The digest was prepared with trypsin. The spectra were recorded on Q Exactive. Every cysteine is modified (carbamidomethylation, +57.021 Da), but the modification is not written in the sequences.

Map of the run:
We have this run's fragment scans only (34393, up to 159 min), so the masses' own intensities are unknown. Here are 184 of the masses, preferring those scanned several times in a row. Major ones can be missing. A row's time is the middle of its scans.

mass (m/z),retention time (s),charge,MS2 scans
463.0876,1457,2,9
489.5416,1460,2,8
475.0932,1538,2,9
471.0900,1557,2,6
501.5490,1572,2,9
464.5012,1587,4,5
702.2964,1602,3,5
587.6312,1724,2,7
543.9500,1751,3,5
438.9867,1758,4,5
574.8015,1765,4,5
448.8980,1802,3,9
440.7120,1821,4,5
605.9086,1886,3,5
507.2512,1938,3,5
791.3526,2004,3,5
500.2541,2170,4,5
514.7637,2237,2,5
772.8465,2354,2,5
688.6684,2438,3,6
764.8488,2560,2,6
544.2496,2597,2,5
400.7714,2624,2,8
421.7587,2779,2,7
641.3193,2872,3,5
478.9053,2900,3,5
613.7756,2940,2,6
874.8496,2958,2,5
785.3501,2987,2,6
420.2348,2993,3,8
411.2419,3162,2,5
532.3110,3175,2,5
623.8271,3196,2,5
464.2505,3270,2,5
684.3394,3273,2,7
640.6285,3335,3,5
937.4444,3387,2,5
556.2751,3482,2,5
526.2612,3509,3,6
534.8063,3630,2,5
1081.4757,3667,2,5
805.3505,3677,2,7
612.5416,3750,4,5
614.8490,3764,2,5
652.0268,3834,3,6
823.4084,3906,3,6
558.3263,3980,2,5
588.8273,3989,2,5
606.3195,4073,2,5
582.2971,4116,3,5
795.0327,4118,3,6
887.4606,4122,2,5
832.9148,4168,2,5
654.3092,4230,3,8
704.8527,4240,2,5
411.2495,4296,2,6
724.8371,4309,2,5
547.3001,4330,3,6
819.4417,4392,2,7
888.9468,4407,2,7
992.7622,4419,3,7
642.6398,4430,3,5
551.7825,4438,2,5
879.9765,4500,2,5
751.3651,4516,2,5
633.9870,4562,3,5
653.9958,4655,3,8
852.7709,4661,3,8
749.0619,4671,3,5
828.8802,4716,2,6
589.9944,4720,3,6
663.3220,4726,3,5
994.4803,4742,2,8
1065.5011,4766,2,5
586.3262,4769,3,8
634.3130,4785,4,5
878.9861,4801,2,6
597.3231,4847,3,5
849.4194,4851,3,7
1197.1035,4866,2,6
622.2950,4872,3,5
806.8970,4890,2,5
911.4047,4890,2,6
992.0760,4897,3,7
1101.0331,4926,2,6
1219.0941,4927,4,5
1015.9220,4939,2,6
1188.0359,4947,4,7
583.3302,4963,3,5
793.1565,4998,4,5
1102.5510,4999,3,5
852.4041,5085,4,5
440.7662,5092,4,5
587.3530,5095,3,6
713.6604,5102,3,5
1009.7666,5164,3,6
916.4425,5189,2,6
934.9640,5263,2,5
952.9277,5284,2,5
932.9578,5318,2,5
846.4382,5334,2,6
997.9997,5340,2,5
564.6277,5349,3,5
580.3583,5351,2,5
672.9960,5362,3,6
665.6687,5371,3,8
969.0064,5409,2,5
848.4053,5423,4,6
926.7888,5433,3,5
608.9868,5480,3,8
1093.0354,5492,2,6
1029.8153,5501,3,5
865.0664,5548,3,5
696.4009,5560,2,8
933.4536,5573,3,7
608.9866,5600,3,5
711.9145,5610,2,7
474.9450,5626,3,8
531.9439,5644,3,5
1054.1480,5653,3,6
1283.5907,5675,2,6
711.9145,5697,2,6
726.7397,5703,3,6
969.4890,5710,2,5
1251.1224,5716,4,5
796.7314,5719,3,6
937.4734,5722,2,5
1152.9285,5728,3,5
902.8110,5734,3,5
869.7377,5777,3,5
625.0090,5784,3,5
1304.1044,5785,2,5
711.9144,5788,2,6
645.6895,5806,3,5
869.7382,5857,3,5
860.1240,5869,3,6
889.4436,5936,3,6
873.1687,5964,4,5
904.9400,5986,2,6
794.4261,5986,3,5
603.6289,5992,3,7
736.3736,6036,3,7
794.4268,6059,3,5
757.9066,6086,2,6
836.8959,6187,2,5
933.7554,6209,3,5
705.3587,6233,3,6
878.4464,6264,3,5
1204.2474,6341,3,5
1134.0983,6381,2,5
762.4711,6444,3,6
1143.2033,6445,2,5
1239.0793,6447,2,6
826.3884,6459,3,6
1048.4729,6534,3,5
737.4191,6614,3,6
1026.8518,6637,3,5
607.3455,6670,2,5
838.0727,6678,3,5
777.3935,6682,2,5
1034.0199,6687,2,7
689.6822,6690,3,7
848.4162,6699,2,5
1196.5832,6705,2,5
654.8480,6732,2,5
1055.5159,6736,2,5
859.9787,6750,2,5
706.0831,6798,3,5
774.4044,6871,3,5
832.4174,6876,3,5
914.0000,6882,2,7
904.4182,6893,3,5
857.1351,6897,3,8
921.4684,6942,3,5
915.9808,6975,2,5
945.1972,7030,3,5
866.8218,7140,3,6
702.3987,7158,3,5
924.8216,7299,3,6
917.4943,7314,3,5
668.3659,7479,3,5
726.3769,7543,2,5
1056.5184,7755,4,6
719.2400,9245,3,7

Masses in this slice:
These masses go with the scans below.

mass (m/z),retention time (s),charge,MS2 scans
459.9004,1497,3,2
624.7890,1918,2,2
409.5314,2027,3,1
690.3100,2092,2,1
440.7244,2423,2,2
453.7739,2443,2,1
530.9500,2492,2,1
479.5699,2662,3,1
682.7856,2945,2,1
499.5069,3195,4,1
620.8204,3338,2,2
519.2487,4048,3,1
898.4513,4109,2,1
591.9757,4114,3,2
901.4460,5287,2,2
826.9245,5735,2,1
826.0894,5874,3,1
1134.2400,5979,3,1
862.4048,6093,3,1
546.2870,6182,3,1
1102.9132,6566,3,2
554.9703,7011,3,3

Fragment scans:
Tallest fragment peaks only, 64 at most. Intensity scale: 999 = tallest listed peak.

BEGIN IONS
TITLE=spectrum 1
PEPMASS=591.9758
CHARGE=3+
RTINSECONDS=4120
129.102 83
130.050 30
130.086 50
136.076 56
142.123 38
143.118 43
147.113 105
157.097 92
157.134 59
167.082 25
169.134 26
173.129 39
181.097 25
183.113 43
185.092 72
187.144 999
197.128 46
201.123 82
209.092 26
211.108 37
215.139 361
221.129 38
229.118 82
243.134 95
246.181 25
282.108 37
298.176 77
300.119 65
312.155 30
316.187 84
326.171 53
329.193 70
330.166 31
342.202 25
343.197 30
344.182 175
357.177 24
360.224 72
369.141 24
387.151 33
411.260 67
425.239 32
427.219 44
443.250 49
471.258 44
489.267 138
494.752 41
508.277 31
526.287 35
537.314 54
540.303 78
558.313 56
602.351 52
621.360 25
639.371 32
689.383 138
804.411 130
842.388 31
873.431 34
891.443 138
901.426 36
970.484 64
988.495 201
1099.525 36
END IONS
Identified fragments: 129.102 = y1-H2O+ | 130.086 = y1-NH3+ | 147.113 = y1+ | 157.097 = int. PS-CO | 167.082 = int. PS-H2O | 173.129 = int. SI-CO | 183.113 = int. SI-H2O | 185.092 = int. PS | 187.144 = a2+ | 197.128 = b2-H2O+ | 201.123 = int. SI | 211.108 = int. EV-H2O | 215.139 = b2+ | 229.118 = int. EV | 243.134 = int. LE | 246.181 = y2+ | 282.108 = int. PSD-H2O | 298.176 = b3-H2O+ | 300.119 = int. PSD | 312.155 = int. SIE-H2O | 316.187 = b3+ | 326.171 = int. VEP | 330.166 = int. SIE | 342.202 = int. LEV | 343.197 = y3-NH3+ | 344.182 = int. TLE | 357.177 = int. IEN | 360.224 = y3+ | 387.151 = int. PSDS | 411.260 = b4-H2O+ | 443.250 = int. TLEV | 471.258 = y4-H2O+ | 489.267 = y4+ | 494.752 = y9++ | 540.303 = b5-H2O+ | 558.313 = b5+ | 602.351 = y5+ | 639.371 = b6-H2O+ | 689.383 = y6+ | 804.411 = y7+ | 873.431 = y8-H2O+ | 891.443 = y8+ | 970.484 = y9-H2O+ | 988.495 = y9+ | 1099.525 = y10-H2O+
Call: TITLEVEPSDSIENVK
Assignment confidence: very high

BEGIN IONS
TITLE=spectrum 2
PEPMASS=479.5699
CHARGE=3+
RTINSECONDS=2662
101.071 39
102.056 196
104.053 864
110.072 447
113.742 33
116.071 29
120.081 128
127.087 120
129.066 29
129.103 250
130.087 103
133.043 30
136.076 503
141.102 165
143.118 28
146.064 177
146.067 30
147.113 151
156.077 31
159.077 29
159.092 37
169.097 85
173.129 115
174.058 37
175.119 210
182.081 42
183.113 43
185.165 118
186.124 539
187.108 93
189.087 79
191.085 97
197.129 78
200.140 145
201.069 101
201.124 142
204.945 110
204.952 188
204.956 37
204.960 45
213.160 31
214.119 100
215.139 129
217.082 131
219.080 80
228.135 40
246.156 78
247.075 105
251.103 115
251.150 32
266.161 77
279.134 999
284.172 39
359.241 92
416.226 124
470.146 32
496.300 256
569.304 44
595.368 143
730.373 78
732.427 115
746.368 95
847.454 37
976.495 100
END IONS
Identified fragments: 102.056 = immonium E | 104.053 = immonium M | 110.072 = immonium H | 175.119 = y1+ | 191.085 = a2+ | 201.069 = b2-H2O+ | 219.080 = b2+ | 246.156 = y2+ | 359.241 = y3+ | 496.300 = y4+ | 595.368 = y5+ | 732.427 = y6+ | 847.454 = y7+ | 976.495 = y8+
Call: MSEIEDHVHLAR
Assignment confidence: very high

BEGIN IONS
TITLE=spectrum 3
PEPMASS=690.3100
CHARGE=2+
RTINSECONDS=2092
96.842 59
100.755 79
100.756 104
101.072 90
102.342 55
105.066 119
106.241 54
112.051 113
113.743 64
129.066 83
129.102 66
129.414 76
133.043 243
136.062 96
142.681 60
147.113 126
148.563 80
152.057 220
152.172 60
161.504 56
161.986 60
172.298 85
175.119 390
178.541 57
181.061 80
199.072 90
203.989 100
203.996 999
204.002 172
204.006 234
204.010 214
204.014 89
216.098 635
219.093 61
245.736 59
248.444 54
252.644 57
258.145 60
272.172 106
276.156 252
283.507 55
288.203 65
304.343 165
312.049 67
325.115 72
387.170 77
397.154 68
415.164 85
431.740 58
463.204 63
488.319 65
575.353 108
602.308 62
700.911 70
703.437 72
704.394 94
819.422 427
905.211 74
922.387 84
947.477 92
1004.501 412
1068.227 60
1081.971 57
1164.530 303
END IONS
Identified fragments: 101.072 = immonium Q | 133.043 = immonium C(cam) | 175.119 = y1+ | 199.072 = b2-NH3+ | 216.098 = b2+ | 288.203 = y2+ | 488.319 = y4+ | 575.353 = y5+ | 704.394 = y6+ | 819.422 = y7+ | 947.477 = y8+ | 1004.501 = y9+ | 1164.530 = y10+
Call: TNCGQDESTVLR
Assignment confidence: high

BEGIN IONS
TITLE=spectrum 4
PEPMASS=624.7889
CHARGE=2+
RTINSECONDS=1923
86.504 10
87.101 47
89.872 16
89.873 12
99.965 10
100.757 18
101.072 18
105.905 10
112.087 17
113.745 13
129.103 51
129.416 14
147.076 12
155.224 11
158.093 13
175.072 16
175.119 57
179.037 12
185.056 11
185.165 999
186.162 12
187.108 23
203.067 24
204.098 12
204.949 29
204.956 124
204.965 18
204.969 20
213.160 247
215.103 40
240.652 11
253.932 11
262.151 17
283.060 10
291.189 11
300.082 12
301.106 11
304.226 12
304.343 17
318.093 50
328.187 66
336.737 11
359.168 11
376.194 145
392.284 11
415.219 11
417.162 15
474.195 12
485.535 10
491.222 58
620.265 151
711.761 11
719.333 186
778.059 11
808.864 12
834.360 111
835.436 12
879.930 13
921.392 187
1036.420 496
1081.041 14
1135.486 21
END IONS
Identified fragments: 112.087 = immonium R-NH3 | 158.093 = y1-NH3+ | 175.072 = int. DS-CO | 175.119 = y1+ | 185.056 = int. DS-H2O | 185.165 = a2+ | 187.108 = int. VD-CO | 203.067 = int. DS | 213.160 = b2+ | 215.103 = int. VD | 262.151 = y2+ | 300.082 = int. DSD-H2O | 318.093 = int. DSD | 328.187 = b3+ | 359.168 = y3-NH3+ | 376.194 = y3+ | 415.219 = b4+ | 417.162 = int. VDSD | 474.195 = y4-NH3+ | 491.222 = y4+ | 620.265 = y5+ | 719.333 = y6+ | 834.360 = y7+ | 921.392 = y8+ | 1036.420 = y9+ | 1135.486 = y10+
Call: LVDSDVEDNSR
Assignment confidence: very high

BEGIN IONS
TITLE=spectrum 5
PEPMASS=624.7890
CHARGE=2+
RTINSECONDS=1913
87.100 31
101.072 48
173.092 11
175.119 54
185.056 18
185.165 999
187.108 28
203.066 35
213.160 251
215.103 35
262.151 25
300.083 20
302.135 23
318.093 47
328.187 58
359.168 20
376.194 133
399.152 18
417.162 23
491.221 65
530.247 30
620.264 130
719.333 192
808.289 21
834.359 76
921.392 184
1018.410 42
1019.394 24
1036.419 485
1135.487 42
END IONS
The same precursor as scan 4 and at about the same time. Shared peaks include that scan's y3+, y4+, y5+, y6+, y7+, y8+, y9+ and y10+.
Identified fragments: 175.119 = y1+ | 185.056 = int. DS-H2O | 185.165 = a2+ | 187.108 = int. VD-CO | 203.066 = int. DS | 213.160 = b2+ | 215.103 = int. VD | 262.151 = y2+ | 300.083 = int. DSD-H2O | 302.135 = int. VDS | 318.093 = int. DSD | 328.187 = b3+ | 359.168 = y3-NH3+ | 376.194 = y3+ | 417.162 = int. VDSD | 491.221 = y4+ | 530.247 = b5+ | 620.264 = y5+ | 719.333 = y6+ | 834.359 = y7+ | 921.392 = y8+ | 1018.410 = y9-H2O+ | 1019.394 = y9-NH3+ | 1036.419 = y9+ | 1135.487 = y10+
Call: LVDSDVEDNSR
Assignment confidence: very high

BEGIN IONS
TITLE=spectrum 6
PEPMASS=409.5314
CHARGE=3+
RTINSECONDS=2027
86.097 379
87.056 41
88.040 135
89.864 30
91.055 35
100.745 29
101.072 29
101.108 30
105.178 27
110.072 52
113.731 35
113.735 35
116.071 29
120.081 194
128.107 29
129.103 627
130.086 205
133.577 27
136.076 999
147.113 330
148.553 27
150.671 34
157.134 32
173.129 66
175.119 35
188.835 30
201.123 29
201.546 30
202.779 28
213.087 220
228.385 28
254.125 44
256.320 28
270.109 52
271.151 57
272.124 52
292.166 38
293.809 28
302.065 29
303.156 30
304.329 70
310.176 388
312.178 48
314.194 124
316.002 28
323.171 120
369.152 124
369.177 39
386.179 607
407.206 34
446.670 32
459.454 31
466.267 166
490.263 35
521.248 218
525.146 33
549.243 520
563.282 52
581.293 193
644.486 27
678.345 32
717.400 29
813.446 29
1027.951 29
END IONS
Identified fragments: 87.056 = a1+ | 88.040 = immonium D | 101.108 = immonium K | 129.103 = y1-H2O+ | 130.086 = y1-NH3+ | 136.076 = immonium Y | 147.113 = y1+ | 213.087 = int. PD | 254.125 = b2-NH3+ | 270.109 = int. PDG | 271.151 = b2+ | 272.124 = int. DGV | 292.166 = y2-H2O+ | 310.176 = y2+ | 369.152 = b3-NH3+ | 369.177 = int. PDGV | 386.179 = b3+ | 466.267 = y4+ | 521.248 = a4+ | 549.243 = b4+ | 563.282 = y5-H2O+ | 581.293 = y5+ | 678.345 = y6+
Call: NRDYPDGVYK
Assignment confidence: very high

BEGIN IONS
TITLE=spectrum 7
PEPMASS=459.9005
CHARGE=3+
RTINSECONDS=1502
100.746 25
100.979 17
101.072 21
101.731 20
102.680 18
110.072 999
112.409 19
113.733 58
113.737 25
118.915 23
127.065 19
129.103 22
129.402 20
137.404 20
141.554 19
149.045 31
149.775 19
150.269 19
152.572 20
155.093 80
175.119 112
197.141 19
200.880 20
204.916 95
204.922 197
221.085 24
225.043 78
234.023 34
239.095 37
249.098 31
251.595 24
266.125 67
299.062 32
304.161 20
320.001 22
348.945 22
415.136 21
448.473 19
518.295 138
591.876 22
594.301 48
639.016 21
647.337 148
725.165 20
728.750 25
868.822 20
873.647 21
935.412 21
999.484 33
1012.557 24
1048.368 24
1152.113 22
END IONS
Identified fragments: 101.072 = immonium Q | 110.072 = immonium H | 175.119 = y1+ | 249.098 = b2-NH3+ | 266.125 = b2+ | 304.161 = y2+ | 518.295 = y4+ | 594.301 = b6+ | 647.337 = y5+ | 999.484 = y9+
Call: HQLSGAHETIER
Assignment confidence: very high

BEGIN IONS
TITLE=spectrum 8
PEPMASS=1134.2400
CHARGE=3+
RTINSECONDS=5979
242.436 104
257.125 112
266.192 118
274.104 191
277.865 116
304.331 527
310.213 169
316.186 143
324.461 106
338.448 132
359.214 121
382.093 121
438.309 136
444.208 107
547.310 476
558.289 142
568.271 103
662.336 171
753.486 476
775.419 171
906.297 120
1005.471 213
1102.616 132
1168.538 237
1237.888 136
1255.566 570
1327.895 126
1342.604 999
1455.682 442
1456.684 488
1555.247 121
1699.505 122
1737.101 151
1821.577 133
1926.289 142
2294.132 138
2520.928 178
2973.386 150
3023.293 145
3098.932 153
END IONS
Identified fragments: 257.125 = int. NAA | 274.104 = int. SGE | 310.213 = int. PLV | 316.186 = b3+ | 438.309 = int. KPLV | 444.208 = int. DTLN | 547.310 = y5+ | 662.336 = y6+ | 753.486 = b7+ | 775.419 = y7+ | 1005.471 = y9+ | 1102.616 = b10+ | 1168.538 = y10+ | 1255.566 = y11+ | 1342.604 = y12+ | 1455.682 = y13+ | 1456.684 = y13+ iso1
Call: TLTKPLVSFDTLNAASGEVLSSYDDLDSDVVK picked at isotope +1
Assignment confidence: moderate
Other candidates: TLTKPLVSFDTLN[Deamidated]AASGEVLSSYDDLDSDVVK [very low]

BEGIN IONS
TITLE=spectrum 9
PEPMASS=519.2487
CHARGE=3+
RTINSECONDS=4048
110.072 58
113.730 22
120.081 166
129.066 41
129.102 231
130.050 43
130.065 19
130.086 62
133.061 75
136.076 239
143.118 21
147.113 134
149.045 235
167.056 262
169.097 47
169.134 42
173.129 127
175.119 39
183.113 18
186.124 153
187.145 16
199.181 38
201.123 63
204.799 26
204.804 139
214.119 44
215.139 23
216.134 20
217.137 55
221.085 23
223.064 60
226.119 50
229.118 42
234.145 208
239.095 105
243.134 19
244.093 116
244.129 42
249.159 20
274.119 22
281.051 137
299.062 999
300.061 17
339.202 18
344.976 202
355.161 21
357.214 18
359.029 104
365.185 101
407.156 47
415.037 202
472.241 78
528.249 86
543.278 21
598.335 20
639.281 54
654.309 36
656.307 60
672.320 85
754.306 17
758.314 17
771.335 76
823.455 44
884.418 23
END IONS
Identified fragments: 129.102 = y1-H2O+ | 130.086 = y1-NH3+ | 136.076 = immonium Y | 147.113 = y1+ | 216.134 = a2+ | 226.119 = b2-H2O+ | 234.145 = y2+ | 244.129 = b2+ | 339.202 = b3-H2O+ | 357.214 = b3+ | 365.185 = y3+ | 407.156 = int. DQY | 472.241 = b4+ | 528.249 = y4+ | 543.278 = b5+ | 639.281 = y5-NH3+ | 654.309 = b6-H2O+ | 656.307 = y5+ | 672.320 = b6+ | 754.306 = y6-NH3+ | 771.335 = y6+ | 884.418 = y7+
Call: DKLDAELDQYMSK
Assignment confidence: very high

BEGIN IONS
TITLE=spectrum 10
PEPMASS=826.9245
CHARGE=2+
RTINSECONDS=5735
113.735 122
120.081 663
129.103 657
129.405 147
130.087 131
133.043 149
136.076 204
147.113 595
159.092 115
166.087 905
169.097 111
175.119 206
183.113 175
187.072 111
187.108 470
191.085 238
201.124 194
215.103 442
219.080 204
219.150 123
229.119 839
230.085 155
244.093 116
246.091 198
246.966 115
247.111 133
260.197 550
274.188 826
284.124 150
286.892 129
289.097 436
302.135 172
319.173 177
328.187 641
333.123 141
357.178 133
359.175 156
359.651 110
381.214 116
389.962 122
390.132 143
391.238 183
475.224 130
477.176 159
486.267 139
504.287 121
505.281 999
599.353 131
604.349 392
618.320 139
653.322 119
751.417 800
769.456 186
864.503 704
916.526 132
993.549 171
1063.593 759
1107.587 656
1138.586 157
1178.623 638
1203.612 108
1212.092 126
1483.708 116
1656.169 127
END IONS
Identified fragments: 120.081 = immonium F | 129.103 = y1-H2O+ | 130.087 = y1-NH3+ | 147.113 = y1+ | 187.108 = int. DV-CO | 191.085 = int. M[Oxidation]A-CO | 201.124 = a2+ | 215.103 = int. DV | 219.080 = int. M[Oxidation]A | 229.119 = b2+ | 244.093 = int. NE | 246.091 = int. NM | 247.111 = int. VM[Oxidation] | 260.197 = y2+ | 328.187 = b3+ | 333.123 = int. M[Oxidation]AN | 357.178 = int. NEL | 359.175 = int. NML | 391.238 = y3+ | 475.224 = b4+ | 505.281 = y4+ | 604.349 = y5+ | 751.417 = y6+ | 864.503 = y7+ | 993.549 = y8+ | 1107.587 = y9+ | 1178.623 = y10+
Call: LDVM[Oxidation]ANELFVNMLK
Assignment confidence: very high

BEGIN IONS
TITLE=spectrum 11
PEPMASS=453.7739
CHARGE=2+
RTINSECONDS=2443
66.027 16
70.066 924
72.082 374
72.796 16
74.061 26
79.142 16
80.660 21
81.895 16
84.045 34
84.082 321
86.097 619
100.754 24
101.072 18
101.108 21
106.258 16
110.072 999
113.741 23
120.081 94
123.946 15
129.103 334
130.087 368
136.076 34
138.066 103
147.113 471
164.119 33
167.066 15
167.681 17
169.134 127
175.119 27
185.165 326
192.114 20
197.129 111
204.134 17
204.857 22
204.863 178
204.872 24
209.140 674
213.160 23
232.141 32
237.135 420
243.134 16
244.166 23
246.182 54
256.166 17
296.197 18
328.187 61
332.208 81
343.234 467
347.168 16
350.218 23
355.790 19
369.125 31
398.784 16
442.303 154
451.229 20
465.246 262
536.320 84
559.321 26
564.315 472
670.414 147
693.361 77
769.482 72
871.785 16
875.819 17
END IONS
Identified fragments: 70.066 = immonium P | 72.082 = immonium V | 84.082 = immonium K-NH3 | 86.097 = immonium L/I | 101.108 = immonium K | 110.072 = immonium H | 129.103 = y1-H2O+ | 130.087 = y1-NH3+ | 147.113 = y1+ | 169.134 = int. VP-CO | 185.165 = int. VL-CO | 197.129 = int. VP | 209.140 = a2+ | 213.160 = int. VL | 237.135 = b2+ | 246.182 = y2+ | 296.197 = int. VPV | 328.187 = int. VLD | 332.208 = b3-H2O+ | 343.234 = y3+ | 350.218 = b3+ | 442.303 = y4+ | 465.246 = b4+ | 536.320 = a5+ | 564.315 = b5+ | 670.414 = y6+ | 769.482 = y7+
Call: HVLDVPVK
Assignment confidence: very high

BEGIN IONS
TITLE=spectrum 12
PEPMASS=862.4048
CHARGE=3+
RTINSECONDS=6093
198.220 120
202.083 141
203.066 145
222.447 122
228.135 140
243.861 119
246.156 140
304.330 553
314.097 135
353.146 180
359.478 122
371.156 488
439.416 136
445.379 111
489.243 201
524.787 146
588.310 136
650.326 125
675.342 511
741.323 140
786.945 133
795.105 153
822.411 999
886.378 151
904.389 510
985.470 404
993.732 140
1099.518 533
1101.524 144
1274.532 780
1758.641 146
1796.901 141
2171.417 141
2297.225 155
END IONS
Identified fragments: 203.066 = int. SD | 228.135 = int. LN | 246.156 = y2+ | 371.156 = int. PASD | 489.243 = y4+ | 588.310 = y5+ | 675.342 = y6+ | 741.323 = b6+ | 822.411 = y7+ | 886.378 = b7-H2O+ | 904.389 = b7+ | 985.470 = y8+ | 1099.518 = y9+ | 1274.532 = b11+
Call: [Acetyl]-MELSHTYPASDVLNYFSVNEAR
Assignment confidence: high

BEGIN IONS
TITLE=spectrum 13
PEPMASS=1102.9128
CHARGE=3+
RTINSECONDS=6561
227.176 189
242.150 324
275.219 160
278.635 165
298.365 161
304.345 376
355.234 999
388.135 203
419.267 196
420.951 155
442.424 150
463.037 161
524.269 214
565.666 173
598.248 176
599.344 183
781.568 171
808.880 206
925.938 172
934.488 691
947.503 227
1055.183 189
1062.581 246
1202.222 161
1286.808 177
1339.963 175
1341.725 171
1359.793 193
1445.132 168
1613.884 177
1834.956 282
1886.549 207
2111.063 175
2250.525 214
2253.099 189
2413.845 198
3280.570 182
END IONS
Identified fragments: 227.176 = b2+ | 355.234 = b3+ | 388.135 = int. EEE | 524.269 = y4+ | 934.488 = y8+ | 1062.581 = y9+ | 1359.793 = y12+ | 1834.956 = y16+
Call: ILQLEEEYIQNVCSDIIAIKPDVVFTEK
Assignment confidence: high

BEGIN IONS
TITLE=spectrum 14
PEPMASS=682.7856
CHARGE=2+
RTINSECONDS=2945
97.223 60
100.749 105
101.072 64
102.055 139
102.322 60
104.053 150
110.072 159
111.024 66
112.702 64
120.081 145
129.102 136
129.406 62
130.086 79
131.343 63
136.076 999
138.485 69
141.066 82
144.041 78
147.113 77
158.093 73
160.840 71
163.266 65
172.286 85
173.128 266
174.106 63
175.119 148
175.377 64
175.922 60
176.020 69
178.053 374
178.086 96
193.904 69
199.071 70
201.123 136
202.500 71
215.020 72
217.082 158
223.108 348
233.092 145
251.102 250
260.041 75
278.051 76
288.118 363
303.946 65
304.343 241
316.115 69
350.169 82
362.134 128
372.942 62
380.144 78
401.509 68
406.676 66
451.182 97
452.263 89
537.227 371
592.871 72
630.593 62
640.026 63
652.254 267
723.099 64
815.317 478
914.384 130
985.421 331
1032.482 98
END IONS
Identified fragments: 102.055 = immonium E | 104.053 = immonium M | 136.076 = immonium Y | 158.093 = y1-NH3+ | 175.119 = y1+ | 199.071 = int. SE-H2O | 217.082 = int. SE | 223.108 = a2+ | 233.092 = b2-H2O+ | 251.102 = b2+ | 288.118 = int. SEA | 362.134 = b3-H2O+ | 380.144 = b3+ | 451.182 = b4+ | 537.227 = y4+ | 652.254 = y5+ | 815.317 = y6+ | 914.384 = y7+ | 985.421 = y8+
Call: YSEAVYDACMR
Assignment confidence: very high

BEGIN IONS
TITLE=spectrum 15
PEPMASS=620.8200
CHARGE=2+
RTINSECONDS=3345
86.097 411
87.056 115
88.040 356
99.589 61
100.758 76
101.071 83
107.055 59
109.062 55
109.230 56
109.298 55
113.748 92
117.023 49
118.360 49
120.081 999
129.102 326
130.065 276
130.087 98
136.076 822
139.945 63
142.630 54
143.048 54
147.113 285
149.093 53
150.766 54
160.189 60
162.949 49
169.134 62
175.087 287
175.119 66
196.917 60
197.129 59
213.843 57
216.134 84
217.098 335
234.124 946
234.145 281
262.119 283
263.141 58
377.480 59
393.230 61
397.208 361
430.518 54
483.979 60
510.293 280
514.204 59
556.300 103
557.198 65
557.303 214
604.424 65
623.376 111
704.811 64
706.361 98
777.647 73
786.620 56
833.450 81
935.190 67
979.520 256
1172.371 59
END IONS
Identified fragments: 86.097 = immonium L/I | 87.056 = a1+ | 120.081 = immonium F | 129.102 = y1-H2O+ | 130.087 = y1-NH3+ | 136.076 = immonium Y | 147.113 = y1+ | 216.134 = y2-H2O+ | 234.124 = a2+ | 234.145 = y2+ | 262.119 = b2+ | 397.208 = y3+ | 510.293 = y4+ | 623.376 = y5+ | 979.520 = y9+
Call: NFGNNAILYSK
Assignment confidence: high

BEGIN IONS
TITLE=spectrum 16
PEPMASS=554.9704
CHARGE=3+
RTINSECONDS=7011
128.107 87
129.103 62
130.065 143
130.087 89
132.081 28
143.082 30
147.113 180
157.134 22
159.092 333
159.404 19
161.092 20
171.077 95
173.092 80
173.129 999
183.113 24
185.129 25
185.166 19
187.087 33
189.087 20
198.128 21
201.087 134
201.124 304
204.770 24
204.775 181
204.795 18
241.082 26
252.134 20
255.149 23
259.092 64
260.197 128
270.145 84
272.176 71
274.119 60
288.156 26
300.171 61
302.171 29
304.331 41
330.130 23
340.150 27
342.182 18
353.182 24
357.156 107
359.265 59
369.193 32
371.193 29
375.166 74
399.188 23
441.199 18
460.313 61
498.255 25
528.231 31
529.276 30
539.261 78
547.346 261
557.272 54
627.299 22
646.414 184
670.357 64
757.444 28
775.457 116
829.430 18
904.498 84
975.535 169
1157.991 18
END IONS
Identified fragments: 129.103 = y1-H2O+ | 130.087 = y1-NH3+ | 147.113 = y1+ | 157.134 = int. LA-CO | 159.092 = immonium W | 161.092 = int. TS-CO | 171.077 = int. TS-H2O | 173.092 = int. AE-CO | 173.129 = a2+ | 183.113 = b2-H2O+ | 185.129 = int. LA | 189.087 = int. TS | 201.087 = int. AE | 201.124 = b2+ | 241.082 = int. EE-H2O | 259.092 = int. EE | 260.197 = y2+ | 270.145 = int. VST-H2O | 272.176 = int. WL-CO | 274.119 = int. SW | 288.156 = int. VST | 300.171 = int. WL | 302.171 = b3+ | 330.130 = int. AEE | 357.156 = int. TSW-H2O | 359.265 = y3+ | 371.193 = b4-H2O+ | 375.166 = int. TSW | 460.313 = y4+ | 547.346 = y5+ | 557.272 = b5-H2O+ | 646.414 = y6+ | 670.357 = b6-H2O+ | 757.444 = y7-H2O+ | 775.457 = y7+ | 904.498 = y8+ | 975.535 = y9+
Call: SITSWLAEEVSTVIK
Assignment confidence: very high

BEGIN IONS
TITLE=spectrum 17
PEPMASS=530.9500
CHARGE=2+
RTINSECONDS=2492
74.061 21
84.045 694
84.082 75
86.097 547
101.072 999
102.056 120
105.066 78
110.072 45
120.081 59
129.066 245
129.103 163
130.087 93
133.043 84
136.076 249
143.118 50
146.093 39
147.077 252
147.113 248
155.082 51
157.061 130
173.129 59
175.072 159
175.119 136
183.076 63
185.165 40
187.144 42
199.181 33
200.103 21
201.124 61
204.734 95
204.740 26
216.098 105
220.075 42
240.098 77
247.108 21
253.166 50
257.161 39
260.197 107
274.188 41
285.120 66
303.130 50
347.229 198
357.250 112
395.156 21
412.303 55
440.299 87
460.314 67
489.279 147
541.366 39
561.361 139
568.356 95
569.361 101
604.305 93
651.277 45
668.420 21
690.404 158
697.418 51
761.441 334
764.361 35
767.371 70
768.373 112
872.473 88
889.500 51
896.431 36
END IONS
Identified fragments: nothing assigned
Call: none found
Some peaks fit a peptide that may have been co-isolated: LRGLQQQYDSQVR (3+, m/z 530.95): 175.119 = y1+ | 274.188 = y2+ | 440.299 = b4+ | 489.279 = y4+ | 568.356 = b5+ | 604.305 = y5+ | 767.371 = y6+

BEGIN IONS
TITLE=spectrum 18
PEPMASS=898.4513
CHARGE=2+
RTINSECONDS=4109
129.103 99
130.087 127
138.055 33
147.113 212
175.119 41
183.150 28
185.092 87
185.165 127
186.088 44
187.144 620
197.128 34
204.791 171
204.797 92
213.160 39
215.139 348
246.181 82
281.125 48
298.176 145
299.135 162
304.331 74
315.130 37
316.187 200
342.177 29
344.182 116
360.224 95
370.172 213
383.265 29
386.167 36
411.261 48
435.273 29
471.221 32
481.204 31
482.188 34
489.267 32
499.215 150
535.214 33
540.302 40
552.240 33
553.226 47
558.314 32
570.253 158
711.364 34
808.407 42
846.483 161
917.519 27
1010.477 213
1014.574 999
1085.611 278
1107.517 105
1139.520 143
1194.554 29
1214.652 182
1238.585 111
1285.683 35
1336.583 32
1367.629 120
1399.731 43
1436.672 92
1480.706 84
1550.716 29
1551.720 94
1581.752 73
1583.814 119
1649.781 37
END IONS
Compared with scan 1, this peptide measures about 21.98 Da heavier. Shared peaks include scan 1's b2+, b3+, b5+, y1+, y2+, y3+ and y4+. Moved by the same mass: that scan's y9+ to 1010.477.
Identified fragments: 129.103 = y1-H2O+ | 130.087 = y1-NH3+ | 147.113 = y1+ | 185.092 = int. PS | 187.144 = a2+ | 197.128 = b2-H2O+ | 215.139 = b2+ | 246.181 = y2+ | 298.176 = b3-H2O+ | 316.187 = b3+ | 344.182 = int. TLE | 360.224 = y3+ | 411.261 = b4-H2O+ | 489.267 = y4+ | 540.302 = b5-H2O+ | 558.314 = b5+ | 1010.477 = y9+ | 1107.517 = b10+ | 1139.520 = y10+ | 1194.554 = b11+ | 1238.585 = y11+ | 1367.629 = y12+ | 1436.672 = b13+ | 1480.706 = y13+ | 1550.716 = b14+ | 1581.752 = y14+ | 1649.781 = b15+
Call: TITLEVEPSDSIENVK and a sodium ion in place of a proton (+21.982 Da), position not fixed by the fragments
Assignment confidence: high

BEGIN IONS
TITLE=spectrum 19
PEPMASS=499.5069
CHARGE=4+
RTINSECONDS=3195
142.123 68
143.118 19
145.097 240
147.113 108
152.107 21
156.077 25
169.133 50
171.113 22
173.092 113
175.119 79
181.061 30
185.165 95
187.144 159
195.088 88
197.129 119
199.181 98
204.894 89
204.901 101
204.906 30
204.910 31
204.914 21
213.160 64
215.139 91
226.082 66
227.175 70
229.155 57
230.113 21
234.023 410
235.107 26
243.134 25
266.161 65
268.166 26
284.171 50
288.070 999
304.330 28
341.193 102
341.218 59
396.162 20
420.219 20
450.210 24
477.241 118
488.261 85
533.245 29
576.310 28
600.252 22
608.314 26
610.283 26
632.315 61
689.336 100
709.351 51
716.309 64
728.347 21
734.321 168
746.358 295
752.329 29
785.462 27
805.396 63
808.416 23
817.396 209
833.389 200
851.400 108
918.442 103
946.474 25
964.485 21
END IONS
Identified fragments: 147.113 = y1+ | 226.082 = b2-H2O+ | 230.113 = int. TAG | 266.161 = y2-H2O+ | 284.171 = y2+ | 341.193 = y3+ | 396.162 = int. GHSN | 488.261 = y4+ | 533.245 = b5-H2O+ | 632.315 = y6+ | 689.336 = y7+ | 728.347 = y8-H2O+ | 734.321 = b7-H2O+ | 746.358 = y8+ | 752.329 = b7+ | 817.396 = y9+ | 833.389 = b8-H2O+ | 851.400 = b8+ | 918.442 = y10+ | 946.474 = b9-H2O+ | 964.485 = b9+
Call: ENLGHSNVILTAGGGSFGHK
Assignment confidence: very high

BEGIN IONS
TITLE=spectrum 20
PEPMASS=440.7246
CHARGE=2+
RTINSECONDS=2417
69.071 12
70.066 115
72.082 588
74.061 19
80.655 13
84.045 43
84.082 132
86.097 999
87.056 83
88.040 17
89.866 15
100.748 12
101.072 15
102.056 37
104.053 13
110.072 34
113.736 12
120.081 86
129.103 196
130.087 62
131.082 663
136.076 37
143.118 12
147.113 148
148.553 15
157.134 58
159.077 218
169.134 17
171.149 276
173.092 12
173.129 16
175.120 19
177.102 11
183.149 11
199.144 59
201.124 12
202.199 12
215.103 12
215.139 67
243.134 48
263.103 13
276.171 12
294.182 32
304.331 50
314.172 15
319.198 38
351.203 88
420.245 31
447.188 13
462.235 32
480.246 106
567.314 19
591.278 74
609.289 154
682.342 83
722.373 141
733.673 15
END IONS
Identified fragments: 84.045 = immonium E-H2O | 84.082 = immonium K-NH3 | 86.097 = immonium L/I | 102.056 = immonium E | 120.081 = immonium F | 129.103 = y1-H2O+ | 130.087 = y1-NH3+ | 131.082 = a2+ | 147.113 = y1+ | 159.077 = b2+ | 215.139 = int. IE-CO | 243.134 = int. IE | 276.171 = y2-H2O+ | 294.182 = y2+ | 314.172 = int. AIE | 351.203 = y3+ | 462.235 = y4-H2O+ | 480.246 = y4+ | 591.278 = y5-H2O+ | 609.289 = y5+ | 722.373 = y6+
Call: SAIEEGFK
Assignment confidence: very high

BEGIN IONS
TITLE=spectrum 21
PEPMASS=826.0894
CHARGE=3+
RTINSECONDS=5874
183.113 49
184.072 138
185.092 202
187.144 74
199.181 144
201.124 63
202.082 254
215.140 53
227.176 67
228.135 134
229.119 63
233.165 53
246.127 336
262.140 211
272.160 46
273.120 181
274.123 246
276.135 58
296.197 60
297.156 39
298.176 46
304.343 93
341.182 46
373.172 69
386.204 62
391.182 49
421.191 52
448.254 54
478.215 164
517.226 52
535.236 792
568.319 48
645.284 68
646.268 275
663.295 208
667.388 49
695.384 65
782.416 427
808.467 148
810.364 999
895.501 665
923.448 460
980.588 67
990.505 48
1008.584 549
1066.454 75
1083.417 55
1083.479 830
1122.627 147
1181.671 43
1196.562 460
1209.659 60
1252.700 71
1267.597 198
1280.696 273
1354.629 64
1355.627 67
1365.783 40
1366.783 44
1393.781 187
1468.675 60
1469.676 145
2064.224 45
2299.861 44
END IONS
Identified fragments: 184.072 = int. NS-H2O | 185.092 = b2+ | 199.181 = int. LI-CO | 201.124 = int. DL-CO | 202.082 = int. NS | 227.176 = int. LI | 228.135 = int. IN | 229.119 = int. DL | 246.127 = int. LC-CO | 262.140 = y2+ | 272.160 = int. SAL | 273.120 = int. NSA | 274.123 = int. LC | 276.135 = int. FQ | 298.176 = b3+ | 373.172 = y3-H2O+ | 386.204 = int. INSA | 391.182 = y3+ | 421.191 = int. CIF | 448.254 = b8++ | 478.215 = y4+ | 517.226 = y5-H2O+ | 535.236 = y5+ | 568.319 = b5+ | 645.284 = y6-H2O+ | 646.268 = y6-NH3+ | 663.295 = y6+ | 667.388 = b6+ | 695.384 = int. PINRVD | 782.416 = b7+ | 810.364 = y7+ | 895.501 = b8+ | 923.448 = y8+ | 980.588 = a9+ | 1008.584 = b9+ | 1066.454 = y9-NH3+ | 1083.479 = y9+ | 1122.627 = b10+ | 1181.671 = a11+ | 1196.562 = y10+ | 1209.659 = b11+ | 1252.700 = a12+ | 1267.597 = y11+ | 1280.696 = b12+ | 1354.629 = y12+ | 1355.627 = y12+ iso1 | 1365.783 = a13+ | 1366.783 = a13+ iso1 | 1393.781 = b13+ | 1468.675 = y13+
Call: SPINRVDLINSALCIFQGSEDK
Assignment confidence: very high

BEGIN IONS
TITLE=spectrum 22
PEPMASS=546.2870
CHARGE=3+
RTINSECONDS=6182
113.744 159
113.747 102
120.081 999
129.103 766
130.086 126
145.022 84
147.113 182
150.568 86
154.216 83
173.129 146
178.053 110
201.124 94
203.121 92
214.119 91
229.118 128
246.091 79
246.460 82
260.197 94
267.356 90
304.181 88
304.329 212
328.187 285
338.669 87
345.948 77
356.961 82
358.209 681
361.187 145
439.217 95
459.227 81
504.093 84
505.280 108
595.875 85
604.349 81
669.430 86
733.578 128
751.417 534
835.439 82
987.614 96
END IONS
Relative to scan 10, this peptide measures about 16.00 Da lighter. Shared peaks include that scan's b2+, b3+, y1+, y2+, y4+, y5+ and y6+. Shifted by that mass: scan 10's b4+ to 459.227.
Identified fragments: 120.081 = immonium F | 129.103 = y1-H2O+ | 130.086 = y1-NH3+ | 147.113 = y1+ | 201.124 = a2+ | 214.119 = int. VN | 229.118 = b2+ | 246.091 = int. NM | 260.197 = y2+ | 328.187 = b3+ | 361.187 = int. FVN | 459.227 = b4+ | 505.280 = y4+ | 604.349 = y5+ | 751.417 = y6+
Call: LDVMANELFVNMLK
Assignment confidence: very high

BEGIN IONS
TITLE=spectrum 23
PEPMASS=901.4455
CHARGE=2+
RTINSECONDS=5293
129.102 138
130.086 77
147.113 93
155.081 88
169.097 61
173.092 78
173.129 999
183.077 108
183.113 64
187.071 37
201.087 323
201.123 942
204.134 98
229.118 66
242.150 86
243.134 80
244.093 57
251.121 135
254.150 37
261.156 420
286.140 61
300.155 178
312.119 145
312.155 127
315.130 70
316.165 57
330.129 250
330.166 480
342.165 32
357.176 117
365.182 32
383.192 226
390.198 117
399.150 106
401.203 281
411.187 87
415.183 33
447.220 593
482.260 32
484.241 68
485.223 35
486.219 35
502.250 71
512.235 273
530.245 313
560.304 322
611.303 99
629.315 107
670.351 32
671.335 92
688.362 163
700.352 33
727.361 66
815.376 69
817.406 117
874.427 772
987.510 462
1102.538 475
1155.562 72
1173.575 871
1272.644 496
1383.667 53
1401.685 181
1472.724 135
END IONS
Identified fragments: nothing assigned
Call: unknown

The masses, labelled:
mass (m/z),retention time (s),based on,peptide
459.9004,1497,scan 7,HQLSGAHETIER
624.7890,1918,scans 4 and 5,LVDSDVEDNSR
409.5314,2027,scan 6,NRDYPDGVYK
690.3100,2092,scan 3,TNCGQDESTVLR
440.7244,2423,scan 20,SAIEEGFK
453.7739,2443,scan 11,HVLDVPVK
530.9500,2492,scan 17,unknown
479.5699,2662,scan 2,MSEIEDHVHLAR
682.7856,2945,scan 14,YSEAVYDACMR
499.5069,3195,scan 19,ENLGHSNVILTAGGGSFGHK
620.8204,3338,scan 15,NFGNNAILYSK
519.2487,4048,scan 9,DKLDAELDQYMSK
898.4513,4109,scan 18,"TITLEVEPSDSIENVK, carrying a sodium ion in place of a proton (+21.982 Da) at an undetermined site"
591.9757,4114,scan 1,TITLEVEPSDSIENVK
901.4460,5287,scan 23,unknown
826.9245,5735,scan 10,LDVM[Oxidation]ANELFVNMLK
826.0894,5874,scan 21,SPINRVDLINSALCIFQGSEDK
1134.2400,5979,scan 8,TLTKPLVSFDTLNAASGEVLSSYDDLDSDVVK picked at isotope +1 (uncertain)
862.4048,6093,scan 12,[Acetyl]-MELSHTYPASDVLNYFSVNEAR
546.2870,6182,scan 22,LDVMANELFVNMLK
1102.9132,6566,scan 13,ILQLEEEYIQNVCSDIIAIKPDVVFTEK
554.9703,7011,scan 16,SITSWLAEEVSTVIK